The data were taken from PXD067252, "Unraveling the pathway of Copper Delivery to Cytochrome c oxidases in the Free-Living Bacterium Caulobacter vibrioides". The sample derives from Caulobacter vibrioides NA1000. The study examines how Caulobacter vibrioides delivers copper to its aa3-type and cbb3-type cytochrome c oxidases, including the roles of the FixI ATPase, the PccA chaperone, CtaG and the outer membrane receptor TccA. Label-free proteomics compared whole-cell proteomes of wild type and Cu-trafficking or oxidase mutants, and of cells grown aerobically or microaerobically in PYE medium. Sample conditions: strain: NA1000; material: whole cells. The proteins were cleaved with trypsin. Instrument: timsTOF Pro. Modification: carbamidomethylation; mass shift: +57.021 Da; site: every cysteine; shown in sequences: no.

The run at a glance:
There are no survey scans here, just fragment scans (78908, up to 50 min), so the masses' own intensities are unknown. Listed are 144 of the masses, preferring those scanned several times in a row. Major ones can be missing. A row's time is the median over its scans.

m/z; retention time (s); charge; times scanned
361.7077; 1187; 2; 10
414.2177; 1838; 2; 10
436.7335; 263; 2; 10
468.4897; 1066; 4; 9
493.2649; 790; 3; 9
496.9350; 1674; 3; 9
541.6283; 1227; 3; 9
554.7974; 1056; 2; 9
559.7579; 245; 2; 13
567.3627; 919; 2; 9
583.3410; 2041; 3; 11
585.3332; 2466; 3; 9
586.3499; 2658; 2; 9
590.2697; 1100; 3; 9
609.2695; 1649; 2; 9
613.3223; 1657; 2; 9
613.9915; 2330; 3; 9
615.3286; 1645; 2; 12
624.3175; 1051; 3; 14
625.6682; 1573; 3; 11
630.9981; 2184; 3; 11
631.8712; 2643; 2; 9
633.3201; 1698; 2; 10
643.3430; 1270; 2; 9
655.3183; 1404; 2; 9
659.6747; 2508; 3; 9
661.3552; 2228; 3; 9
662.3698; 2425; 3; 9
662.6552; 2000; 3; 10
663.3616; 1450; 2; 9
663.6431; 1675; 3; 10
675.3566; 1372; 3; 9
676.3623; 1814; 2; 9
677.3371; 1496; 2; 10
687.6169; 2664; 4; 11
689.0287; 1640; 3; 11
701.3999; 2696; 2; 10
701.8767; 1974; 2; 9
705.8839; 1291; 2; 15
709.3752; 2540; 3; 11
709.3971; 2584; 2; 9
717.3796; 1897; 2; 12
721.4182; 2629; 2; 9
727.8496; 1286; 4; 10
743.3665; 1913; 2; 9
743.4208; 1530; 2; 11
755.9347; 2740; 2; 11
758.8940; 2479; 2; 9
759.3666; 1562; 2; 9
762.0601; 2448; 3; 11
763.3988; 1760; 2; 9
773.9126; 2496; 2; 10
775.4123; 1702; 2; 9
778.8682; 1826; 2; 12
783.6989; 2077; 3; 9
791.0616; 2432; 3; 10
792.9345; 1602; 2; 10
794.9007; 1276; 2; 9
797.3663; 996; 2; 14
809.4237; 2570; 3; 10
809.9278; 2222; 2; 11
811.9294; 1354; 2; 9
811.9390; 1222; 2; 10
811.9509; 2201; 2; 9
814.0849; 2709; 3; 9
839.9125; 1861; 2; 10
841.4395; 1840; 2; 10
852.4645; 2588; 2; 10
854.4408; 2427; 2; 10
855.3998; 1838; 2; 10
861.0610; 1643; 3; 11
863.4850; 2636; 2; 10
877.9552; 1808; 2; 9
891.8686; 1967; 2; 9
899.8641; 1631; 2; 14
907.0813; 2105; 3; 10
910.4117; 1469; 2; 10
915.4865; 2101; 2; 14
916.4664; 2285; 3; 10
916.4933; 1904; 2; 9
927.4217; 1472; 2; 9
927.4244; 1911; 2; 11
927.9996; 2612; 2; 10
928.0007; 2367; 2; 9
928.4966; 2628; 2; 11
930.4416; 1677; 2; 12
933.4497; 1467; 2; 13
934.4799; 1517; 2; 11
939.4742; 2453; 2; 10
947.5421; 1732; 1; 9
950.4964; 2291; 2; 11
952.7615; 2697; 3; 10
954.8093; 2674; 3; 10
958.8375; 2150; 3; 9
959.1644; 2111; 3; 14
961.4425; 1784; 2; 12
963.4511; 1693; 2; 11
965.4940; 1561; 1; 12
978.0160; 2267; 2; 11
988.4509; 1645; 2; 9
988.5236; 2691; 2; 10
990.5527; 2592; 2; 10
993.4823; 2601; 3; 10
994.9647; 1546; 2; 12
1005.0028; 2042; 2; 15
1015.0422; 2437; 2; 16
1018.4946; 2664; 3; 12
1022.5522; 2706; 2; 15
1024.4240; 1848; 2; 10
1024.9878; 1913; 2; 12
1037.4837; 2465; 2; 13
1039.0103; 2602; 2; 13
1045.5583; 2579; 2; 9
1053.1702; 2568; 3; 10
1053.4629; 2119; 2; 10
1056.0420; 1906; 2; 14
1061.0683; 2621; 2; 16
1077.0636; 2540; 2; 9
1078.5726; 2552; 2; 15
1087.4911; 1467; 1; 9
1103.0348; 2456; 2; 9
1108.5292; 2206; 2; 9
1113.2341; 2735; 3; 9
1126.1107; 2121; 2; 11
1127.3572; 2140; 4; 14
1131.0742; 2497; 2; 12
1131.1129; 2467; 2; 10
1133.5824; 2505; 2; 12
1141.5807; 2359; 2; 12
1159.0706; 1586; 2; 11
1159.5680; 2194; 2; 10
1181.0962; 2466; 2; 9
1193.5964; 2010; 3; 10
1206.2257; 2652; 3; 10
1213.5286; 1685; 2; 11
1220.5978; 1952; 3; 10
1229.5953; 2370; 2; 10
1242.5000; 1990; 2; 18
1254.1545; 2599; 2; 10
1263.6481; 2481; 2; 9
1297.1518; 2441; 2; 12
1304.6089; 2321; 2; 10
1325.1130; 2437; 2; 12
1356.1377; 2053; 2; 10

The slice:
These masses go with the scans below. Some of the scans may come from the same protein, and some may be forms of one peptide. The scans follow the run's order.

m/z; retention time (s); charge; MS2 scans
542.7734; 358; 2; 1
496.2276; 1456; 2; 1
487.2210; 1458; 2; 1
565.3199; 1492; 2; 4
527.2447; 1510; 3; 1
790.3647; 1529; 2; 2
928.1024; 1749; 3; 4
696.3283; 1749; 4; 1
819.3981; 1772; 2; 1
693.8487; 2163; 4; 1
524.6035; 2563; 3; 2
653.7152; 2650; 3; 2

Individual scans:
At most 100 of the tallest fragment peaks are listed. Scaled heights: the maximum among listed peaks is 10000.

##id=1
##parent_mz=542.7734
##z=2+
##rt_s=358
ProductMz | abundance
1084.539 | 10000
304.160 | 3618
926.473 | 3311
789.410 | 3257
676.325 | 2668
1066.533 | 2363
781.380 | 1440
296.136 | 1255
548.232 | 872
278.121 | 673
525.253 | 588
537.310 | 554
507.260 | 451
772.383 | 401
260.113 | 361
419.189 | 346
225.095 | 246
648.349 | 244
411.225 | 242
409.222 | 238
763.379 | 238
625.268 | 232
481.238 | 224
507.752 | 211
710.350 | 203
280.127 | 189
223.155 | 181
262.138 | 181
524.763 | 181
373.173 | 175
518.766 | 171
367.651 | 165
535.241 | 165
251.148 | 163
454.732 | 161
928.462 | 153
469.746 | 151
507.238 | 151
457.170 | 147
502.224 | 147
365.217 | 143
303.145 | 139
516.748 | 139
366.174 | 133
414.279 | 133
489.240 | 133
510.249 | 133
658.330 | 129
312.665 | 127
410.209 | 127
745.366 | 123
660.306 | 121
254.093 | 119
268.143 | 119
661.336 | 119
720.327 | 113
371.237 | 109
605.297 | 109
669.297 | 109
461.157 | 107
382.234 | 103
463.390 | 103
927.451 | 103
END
What each peak is: y2 at 304.160, y3 at 419.189, y4 at 548.232, y5 at 676.325, y6 at 789.410, y7 at 926.473, y8^2 at 507.260, b3 at 296.136, b4 at 409.222, b5 at 537.310, b7 at 781.380, y6-17 at 772.383, y7-18^2 at 454.732, b3-18 at 278.121, b6-18 at 648.349, b7-18 at 763.379, a3 at 268.143, precursor at 1084.539, internal HL-28 at 223.155, internal HL at 251.148, internal KED at 373.173
Putative peptide: ASHLKEDER (99%)

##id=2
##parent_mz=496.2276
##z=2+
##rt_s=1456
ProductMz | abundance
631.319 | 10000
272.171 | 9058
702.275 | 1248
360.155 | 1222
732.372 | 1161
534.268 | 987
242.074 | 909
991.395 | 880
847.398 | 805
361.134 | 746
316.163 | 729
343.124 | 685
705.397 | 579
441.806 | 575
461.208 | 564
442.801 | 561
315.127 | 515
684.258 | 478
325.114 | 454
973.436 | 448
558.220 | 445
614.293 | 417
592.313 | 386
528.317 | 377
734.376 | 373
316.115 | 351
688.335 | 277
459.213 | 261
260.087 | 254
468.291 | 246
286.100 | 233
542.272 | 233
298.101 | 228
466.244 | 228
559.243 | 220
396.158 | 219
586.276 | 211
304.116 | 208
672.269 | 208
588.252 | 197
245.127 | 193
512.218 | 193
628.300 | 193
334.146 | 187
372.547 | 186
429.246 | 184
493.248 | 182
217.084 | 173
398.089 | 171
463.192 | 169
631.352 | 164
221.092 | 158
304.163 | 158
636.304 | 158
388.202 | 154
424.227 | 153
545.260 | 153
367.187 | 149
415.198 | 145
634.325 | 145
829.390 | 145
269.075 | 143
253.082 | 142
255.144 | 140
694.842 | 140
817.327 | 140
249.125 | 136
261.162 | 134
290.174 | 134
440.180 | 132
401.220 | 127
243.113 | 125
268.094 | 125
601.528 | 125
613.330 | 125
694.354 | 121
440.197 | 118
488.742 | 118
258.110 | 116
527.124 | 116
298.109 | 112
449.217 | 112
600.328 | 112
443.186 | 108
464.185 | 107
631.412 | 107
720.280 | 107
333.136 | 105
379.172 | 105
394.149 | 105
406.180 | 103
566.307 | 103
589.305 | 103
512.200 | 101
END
What each peak is: y2 at 272.171, y4 at 534.268, y5 at 631.319, y5^2 at 316.163, y6 at 732.372, y7 at 847.398, b3 at 260.087, b4 at 361.134, b7 at 720.280, b8 at 817.327, y2-17 at 255.144, y5-17 at 614.293, y7-18 at 829.390, y7-18^2 at 415.198, b3-18 at 242.074, b4-18 at 343.124, b5-18 at 440.180, b7-18 at 702.275, internal DT at 217.084, internal PF at 245.127, internal SDT-18 at 286.100, internal SDT at 304.116, internal PFD at 360.155
Putative peptide: GSDTPFDPR (99%)

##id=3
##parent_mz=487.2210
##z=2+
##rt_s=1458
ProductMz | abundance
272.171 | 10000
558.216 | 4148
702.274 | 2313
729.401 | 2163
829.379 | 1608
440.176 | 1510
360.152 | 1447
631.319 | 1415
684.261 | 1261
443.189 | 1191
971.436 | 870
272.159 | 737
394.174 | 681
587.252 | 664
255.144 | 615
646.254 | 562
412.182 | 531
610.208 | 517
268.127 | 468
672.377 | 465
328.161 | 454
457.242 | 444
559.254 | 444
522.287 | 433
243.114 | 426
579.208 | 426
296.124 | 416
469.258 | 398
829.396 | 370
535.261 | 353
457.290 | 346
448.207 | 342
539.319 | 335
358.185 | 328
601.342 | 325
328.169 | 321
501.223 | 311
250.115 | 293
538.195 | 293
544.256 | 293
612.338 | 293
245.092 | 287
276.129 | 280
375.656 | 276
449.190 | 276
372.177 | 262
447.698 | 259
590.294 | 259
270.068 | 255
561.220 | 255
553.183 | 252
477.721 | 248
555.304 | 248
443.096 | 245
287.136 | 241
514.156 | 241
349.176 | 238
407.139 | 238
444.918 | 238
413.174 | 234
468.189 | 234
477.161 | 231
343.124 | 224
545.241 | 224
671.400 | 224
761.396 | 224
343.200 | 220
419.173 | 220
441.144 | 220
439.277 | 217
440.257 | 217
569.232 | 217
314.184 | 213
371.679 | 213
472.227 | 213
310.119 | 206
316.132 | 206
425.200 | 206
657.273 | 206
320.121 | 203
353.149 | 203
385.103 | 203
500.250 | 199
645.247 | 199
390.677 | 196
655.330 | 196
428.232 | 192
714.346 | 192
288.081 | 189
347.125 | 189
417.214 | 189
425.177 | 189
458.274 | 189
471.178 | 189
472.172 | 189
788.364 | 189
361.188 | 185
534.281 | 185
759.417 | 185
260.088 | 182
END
Compared with scan 2, the neutral mass is about 18.01 Da lighter. Recurring here: that scan's b3, y2 and y5. Shifted by that mass: scan 2's b4 to 343.124, b7 to 702.274, y6 to 714.346, y7 to 829.379.
What each peak is: y2 at 272.171, y5 at 631.319, y6 at 714.346, y7 at 829.379, b3 at 260.088, b4 at 343.124, b5 at 440.176, b6 at 587.252, b7 at 702.274, y2-17 at 255.144, b6-18 at 569.232, b7-18 at 684.261, a5 at 412.182, a6 at 559.254, internal DT(-h2o)P at 296.124, internal PFD at 360.152, internal DT(-h2o)PF at 443.189
Putative peptide: GSDT(-h2o)PFDPR (85%); alternatively other (15%)

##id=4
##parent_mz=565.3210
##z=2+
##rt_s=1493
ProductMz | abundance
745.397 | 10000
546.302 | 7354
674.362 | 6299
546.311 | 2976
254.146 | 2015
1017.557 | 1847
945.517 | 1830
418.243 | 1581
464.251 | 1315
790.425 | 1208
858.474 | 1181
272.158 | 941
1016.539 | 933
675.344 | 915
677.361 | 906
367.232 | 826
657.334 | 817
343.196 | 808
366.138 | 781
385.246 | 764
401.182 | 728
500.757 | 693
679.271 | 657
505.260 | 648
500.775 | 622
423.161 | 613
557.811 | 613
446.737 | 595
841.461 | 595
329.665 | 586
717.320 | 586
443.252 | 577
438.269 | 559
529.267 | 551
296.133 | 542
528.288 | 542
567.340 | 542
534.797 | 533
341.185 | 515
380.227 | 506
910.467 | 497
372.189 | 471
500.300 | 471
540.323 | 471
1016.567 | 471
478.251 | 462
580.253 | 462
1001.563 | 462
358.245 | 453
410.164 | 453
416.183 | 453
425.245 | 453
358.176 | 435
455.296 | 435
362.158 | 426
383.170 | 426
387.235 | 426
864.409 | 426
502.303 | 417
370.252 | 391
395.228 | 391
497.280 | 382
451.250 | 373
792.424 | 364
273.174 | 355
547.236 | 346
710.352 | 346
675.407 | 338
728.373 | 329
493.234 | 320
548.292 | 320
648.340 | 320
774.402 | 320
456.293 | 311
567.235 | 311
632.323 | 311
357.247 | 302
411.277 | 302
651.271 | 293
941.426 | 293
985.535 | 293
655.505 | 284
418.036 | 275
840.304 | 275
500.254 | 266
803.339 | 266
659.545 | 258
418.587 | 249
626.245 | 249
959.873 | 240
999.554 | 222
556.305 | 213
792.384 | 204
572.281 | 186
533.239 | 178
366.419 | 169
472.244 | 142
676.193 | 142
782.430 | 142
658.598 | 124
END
What each peak is: y4 at 418.243, y6 at 546.302, y7 at 674.362, y8 at 745.397, y9 at 858.474, y10 at 945.517, b3 at 272.158, b4 at 385.246, y6-18 at 528.288, y7-17 at 657.334, y8-17 at 728.373, y9-17 at 841.461, y10-18^2 at 464.251, b4-18 at 367.232, b5-18 at 438.269, internal ASLA at 343.196
Putative peptide: LASLAQGASGVR (99%)

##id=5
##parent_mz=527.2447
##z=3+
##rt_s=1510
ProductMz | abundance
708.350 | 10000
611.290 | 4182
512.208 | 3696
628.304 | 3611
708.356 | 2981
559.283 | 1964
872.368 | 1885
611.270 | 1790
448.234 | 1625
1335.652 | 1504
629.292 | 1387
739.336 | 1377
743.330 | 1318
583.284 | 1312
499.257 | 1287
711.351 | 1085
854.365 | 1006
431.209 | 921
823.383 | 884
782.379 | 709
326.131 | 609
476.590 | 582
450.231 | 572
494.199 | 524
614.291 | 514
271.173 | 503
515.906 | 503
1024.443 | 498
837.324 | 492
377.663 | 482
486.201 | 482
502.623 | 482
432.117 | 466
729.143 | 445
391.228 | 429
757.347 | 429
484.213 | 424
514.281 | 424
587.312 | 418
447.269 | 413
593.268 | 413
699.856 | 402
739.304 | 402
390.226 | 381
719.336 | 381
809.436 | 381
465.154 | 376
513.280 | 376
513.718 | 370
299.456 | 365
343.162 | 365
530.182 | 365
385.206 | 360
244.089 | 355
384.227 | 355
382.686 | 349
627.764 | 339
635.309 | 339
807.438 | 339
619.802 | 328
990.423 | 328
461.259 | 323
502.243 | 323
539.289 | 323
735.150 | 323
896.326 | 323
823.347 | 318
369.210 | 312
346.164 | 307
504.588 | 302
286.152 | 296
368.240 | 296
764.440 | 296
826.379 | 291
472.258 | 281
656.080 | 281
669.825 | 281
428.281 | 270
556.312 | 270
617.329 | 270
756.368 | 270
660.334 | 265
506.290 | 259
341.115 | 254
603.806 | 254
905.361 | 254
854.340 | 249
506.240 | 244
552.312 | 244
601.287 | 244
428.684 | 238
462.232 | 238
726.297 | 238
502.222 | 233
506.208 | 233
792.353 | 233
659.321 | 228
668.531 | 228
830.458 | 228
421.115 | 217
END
What each peak is: y3 at 448.234, y4 at 611.290, y5 at 708.350, y6 at 823.383, y9^2 at 603.806, y10 at 1335.652, b5 at 629.292, b6 at 757.347, b7 at 872.368, y2-17 at 271.173, y3-17 at 431.209, y5-17^2 at 346.164, y10-18^2 at 659.321, b4-18 at 512.208, b5-18 at 611.270, b6-18 at 739.336, b7-18 at 854.365, internal ER at 286.152, internal VQD at 343.162, internal ERVQ at 513.280
Putative peptide: EDERVQDPYCLR (99%)

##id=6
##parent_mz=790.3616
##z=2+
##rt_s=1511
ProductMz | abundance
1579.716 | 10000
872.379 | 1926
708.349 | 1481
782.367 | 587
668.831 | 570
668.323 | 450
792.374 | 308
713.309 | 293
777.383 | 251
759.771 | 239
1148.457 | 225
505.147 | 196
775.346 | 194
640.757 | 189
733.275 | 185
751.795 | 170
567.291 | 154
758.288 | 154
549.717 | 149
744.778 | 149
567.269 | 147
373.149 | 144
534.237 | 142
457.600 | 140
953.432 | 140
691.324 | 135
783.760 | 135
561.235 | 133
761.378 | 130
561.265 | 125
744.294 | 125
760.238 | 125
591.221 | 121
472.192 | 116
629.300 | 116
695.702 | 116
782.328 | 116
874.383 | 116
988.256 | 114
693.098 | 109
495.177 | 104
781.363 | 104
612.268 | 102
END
The same neutral mass as scan 5, in a different charge state and at about the same time. Recurring here: scan 5's b5, b7 and y5.
What each peak is: y5 at 708.349, y10^2 at 668.323, b5 at 629.300, b7 at 872.379, y5-17 at 691.324, b5-17 at 612.268, precursor-18^2 at 781.363, precursor at 1579.716, internal PYCL at 534.237, y10^2 isotope at 668.831
Putative peptide: EDERVQDPYCLR (90%)

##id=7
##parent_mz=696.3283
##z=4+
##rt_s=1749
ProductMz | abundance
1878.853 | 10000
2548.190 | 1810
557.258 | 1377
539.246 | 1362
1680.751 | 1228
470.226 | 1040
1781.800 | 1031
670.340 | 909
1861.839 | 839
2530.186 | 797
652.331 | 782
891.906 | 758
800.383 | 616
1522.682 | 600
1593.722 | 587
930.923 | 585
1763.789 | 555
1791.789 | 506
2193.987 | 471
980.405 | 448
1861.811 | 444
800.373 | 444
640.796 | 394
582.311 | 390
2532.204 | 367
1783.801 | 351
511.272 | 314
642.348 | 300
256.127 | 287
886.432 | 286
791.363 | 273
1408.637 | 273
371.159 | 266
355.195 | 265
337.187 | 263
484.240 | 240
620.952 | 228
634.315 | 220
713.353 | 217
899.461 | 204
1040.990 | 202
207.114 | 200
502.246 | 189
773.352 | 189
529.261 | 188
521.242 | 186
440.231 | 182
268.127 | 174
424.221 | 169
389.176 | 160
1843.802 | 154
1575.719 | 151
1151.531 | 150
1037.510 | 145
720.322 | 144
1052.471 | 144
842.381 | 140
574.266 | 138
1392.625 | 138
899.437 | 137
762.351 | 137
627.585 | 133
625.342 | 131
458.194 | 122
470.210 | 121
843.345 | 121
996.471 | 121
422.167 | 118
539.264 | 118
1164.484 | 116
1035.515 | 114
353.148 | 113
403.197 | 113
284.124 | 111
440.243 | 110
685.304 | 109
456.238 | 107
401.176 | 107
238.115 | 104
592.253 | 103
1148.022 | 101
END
What each peak is: y4 at 440.231, y5 at 511.272, y6 at 582.311, y7 at 713.353, y8 at 800.383, y9 at 899.461, y11 at 1151.531, y12^2 at 640.796, y13 at 1408.637, y14 at 1522.682, y15 at 1593.722, y16 at 1680.751, y17 at 1781.800, y18 at 1878.853, y19^2 at 996.471, y21 at 2193.987, y25 at 2548.190, b4 at 403.197, b8 at 791.363, y15-18 at 1575.719, y17-18 at 1763.789, y18-17 at 1861.811, y18-18^2 at 930.923, y25-18 at 2530.186, b8-18 at 773.352, b9-18 at 886.432, a2 at 207.114, internal PASV at 355.195, internal SANQ at 401.176, internal PASVD at 470.226, internal PASVDS at 557.258
Putative peptide: AYPASVDSIPTSANQEDHVSMAAHGAR (99%)

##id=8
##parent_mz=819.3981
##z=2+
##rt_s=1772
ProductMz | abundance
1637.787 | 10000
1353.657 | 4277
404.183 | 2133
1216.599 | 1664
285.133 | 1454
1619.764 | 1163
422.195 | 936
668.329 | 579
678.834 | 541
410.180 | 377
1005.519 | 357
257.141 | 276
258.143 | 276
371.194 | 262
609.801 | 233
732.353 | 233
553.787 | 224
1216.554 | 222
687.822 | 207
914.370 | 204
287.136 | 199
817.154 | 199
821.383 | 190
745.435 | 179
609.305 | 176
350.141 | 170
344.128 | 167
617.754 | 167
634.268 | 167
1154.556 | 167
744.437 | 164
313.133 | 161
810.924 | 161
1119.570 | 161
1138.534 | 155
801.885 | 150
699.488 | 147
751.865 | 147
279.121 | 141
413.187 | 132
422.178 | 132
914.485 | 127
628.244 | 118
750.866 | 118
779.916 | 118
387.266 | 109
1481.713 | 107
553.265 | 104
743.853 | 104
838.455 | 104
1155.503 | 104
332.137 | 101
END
What each peak is: y3 at 387.266, y7 at 744.437, y11 at 1216.599, y12 at 1353.657, y13^2 at 750.866, b2 at 285.133, b3 at 422.195, b5 at 634.268, b13^2 at 732.353, y12-18^2 at 668.329, b3-18 at 404.183, b11-17^2 at 617.754, a2 at 257.141, precursor at 1637.787, internal ANT at 287.136, internal PDM at 344.128
Putative peptide: HFHPDMEAANTLVR (99%)

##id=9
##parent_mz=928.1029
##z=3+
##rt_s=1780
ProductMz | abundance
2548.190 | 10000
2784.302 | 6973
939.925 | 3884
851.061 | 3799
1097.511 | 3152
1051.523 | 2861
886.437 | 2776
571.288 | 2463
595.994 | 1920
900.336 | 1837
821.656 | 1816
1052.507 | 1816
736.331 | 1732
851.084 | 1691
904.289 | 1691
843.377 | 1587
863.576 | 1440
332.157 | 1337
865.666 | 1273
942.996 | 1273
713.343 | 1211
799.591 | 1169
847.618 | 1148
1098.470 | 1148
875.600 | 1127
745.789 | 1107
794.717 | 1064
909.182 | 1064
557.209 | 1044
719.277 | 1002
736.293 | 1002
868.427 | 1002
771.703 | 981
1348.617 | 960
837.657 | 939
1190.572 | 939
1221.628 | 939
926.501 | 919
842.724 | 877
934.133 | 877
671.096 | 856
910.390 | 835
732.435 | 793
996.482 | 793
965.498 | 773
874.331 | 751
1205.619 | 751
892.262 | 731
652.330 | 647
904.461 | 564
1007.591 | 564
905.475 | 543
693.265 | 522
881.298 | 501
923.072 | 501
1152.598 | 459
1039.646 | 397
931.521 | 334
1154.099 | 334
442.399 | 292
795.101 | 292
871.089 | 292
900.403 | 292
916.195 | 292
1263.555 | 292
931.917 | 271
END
Same neutral mass as scan 7, in a different charge state. Recurring here: that scan's y7, y19^2 and y25.
What each peak is: y7 at 713.343, y18^2 at 939.925, y19^2 at 996.482, y21^2 at 1097.511, y23^2 at 1190.572, y25 at 2548.190, b3 at 332.157, y12-17 at 1263.555, b6-18 at 571.288, b9-18 at 886.437
Putative peptide: AYPASVDSIPTSANQEDHVSMAAHGAR (90%)

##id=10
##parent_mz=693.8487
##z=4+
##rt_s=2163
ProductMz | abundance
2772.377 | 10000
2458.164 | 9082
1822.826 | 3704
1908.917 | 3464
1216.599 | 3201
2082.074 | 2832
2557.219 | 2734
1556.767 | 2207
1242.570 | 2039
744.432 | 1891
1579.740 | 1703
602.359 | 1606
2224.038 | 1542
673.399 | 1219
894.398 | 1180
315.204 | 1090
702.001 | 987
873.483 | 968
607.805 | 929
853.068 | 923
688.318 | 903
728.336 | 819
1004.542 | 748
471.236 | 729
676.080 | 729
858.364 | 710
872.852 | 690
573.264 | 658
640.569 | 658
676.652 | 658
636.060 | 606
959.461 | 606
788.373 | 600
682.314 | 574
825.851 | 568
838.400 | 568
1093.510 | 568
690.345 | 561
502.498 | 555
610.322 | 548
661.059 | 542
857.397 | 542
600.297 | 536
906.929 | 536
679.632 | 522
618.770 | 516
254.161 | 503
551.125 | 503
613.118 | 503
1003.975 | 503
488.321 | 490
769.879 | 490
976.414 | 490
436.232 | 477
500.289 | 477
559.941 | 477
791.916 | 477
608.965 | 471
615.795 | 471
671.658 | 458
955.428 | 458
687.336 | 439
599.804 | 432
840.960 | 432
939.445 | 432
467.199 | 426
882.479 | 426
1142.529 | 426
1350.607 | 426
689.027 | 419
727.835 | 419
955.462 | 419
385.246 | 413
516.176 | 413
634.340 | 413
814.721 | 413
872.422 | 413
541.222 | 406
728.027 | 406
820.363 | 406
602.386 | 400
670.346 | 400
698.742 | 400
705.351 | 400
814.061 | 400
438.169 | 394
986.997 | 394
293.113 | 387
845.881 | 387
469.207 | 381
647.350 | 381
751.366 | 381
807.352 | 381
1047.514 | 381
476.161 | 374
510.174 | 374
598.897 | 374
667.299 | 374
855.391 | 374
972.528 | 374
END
Compared with scan 8, the neutral mass is about 1134.58 Da heavier. Shared peaks include scan 8's y7 and y11. Moved by the same mass: scan 8's b3 to 1556.767 (b13 here).
What each peak is: y4 at 488.321, y5 at 602.359, y6 at 673.399, y7 at 744.432, y8 at 873.483, y11 at 1216.599, y16 at 1908.917, y19 at 2224.038, y21 at 2458.164, y22 at 2557.219, y22^3 at 853.068, b3 at 315.204, b13 at 1556.767, y11-18^2 at 599.804, y11-17^2 at 600.297, y17-17^2 at 1003.975, b13-18^2 at 769.879
Putative peptide: SKVPHLSDDRHFHPDMEAANTLVR (90%)

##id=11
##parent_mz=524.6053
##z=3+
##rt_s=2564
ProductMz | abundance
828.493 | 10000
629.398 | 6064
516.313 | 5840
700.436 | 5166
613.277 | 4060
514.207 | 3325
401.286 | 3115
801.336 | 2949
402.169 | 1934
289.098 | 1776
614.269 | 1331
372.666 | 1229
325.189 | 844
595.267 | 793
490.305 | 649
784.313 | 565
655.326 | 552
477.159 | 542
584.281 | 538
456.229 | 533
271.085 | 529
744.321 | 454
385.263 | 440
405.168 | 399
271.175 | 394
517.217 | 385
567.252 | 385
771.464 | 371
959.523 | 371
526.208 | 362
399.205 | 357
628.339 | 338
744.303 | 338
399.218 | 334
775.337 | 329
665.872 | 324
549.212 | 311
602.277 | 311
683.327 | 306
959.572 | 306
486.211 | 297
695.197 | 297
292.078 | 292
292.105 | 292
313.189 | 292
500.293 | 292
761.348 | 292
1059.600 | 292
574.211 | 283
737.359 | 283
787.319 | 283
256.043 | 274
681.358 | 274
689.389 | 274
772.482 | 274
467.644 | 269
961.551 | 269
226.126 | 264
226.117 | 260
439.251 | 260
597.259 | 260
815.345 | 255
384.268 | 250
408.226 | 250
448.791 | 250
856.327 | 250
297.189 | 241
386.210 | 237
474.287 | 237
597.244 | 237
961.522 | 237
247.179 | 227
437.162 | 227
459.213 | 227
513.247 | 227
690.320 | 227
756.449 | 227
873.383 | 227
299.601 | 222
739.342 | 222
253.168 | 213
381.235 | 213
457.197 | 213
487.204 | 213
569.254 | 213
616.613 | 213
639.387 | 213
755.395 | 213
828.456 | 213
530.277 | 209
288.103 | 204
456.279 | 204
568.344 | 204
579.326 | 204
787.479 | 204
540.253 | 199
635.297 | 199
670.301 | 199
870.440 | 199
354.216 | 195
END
What each peak is: y3 at 401.286, y4 at 516.313, y5 at 629.398, y6 at 700.436, y7 at 771.464, y8 at 828.493, y9 at 959.523, b2 at 289.098, b4 at 514.207, b5 at 613.277, b6 at 744.321, b7 at 801.336, y2-17 at 271.175, b2-18 at 271.085, b5-18 at 595.267, b7-17 at 784.313, a4 at 486.211, internal QP at 226.117, internal GAAL at 313.189, internal PQV at 325.189, internal PQVM at 456.229, internal PQVMG at 513.247, internal PQVMGA at 584.281
Putative peptide: CQPQVMGAALDILR (99%)

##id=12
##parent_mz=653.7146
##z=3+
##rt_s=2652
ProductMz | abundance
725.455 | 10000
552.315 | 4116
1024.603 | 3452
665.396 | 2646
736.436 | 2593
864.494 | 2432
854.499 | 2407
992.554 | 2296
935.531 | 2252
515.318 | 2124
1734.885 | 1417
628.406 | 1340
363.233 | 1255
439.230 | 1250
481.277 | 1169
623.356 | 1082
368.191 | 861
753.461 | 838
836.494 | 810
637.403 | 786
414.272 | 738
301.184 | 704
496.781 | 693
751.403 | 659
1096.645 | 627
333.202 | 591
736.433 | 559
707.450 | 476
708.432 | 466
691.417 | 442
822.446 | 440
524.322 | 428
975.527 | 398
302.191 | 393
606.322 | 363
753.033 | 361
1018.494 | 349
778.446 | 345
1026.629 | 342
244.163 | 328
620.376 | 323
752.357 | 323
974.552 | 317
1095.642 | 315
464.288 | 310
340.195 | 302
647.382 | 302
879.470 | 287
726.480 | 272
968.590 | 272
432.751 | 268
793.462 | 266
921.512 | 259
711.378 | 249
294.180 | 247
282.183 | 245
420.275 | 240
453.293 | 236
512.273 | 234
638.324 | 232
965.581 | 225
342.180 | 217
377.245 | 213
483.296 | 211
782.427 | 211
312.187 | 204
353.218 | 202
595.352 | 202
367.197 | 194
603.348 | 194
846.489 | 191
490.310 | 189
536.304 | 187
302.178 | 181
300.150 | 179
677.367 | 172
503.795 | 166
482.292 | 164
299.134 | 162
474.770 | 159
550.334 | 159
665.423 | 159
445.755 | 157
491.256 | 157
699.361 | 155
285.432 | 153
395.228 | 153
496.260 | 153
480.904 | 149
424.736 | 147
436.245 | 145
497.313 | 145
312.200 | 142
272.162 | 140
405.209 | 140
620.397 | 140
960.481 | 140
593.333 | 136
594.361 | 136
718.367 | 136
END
What each peak is: y2 at 244.163, y3 at 301.184, y4 at 414.272, y5 at 515.318, y6 at 628.406, y7 at 725.455, y7^2 at 363.233, y8 at 854.499, y10 at 1024.603, y11 at 1095.642, b3 at 282.183, b4 at 353.218, b5 at 481.277, b6 at 552.315, b7 at 665.396, b8 at 736.436, b9 at 864.494, b10 at 935.531, b11 at 992.554, y5-18 at 497.313, y7-18 at 707.450, y7-17 at 708.432, y8-18 at 836.494, y10-18^2 at 503.795, y12-18^2 at 603.348, b7-18 at 647.382, b9-18 at 846.489, b11-18 at 974.552, b11-17 at 975.527, a6 at 524.322, a7 at 637.403, internal TLG at 272.162, internal AAQA at 342.180, internal PAAQ at 368.191, internal PAAQA at 439.230
Putative peptide: LPAAQALAQAGLEPLTLGPK (98%)

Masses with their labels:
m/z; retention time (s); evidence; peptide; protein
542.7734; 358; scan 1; ASHLKEDER; hutH
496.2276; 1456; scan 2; GSDTPFDPR; hutH
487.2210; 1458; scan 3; GSDT(-h2o)PFDPR; hutH
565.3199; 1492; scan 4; LASLAQGASGVR; hutH
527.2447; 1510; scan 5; EDERVQDPYCLR; hutH
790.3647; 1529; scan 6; EDERVQDPYCLR; hutH
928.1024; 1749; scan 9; AYPASVDSIPTSANQEDHVSMAAHGAR; hutH
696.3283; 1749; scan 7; AYPASVDSIPTSANQEDHVSMAAHGAR; hutH
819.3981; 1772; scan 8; HFHPDMEAANTLVR; hutH
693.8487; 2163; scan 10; SKVPHLSDDRHFHPDMEAANTLVR; hutH
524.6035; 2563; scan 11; CQPQVMGAALDILR; hutH
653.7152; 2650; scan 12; LPAAQALAQAGLEPLTLGPK; hutH

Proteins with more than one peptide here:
- Scans 1, 2, 3, 4, 5, 6, 7, 8, 9, 10, 11 and 12: 9 peptides of Histidine ammonia-lyase (hutH, B8H2S1). These scans cover residues 108-119, 173-192, 235-243, 271-301, 403-429 and 474-497 of its 513 residues.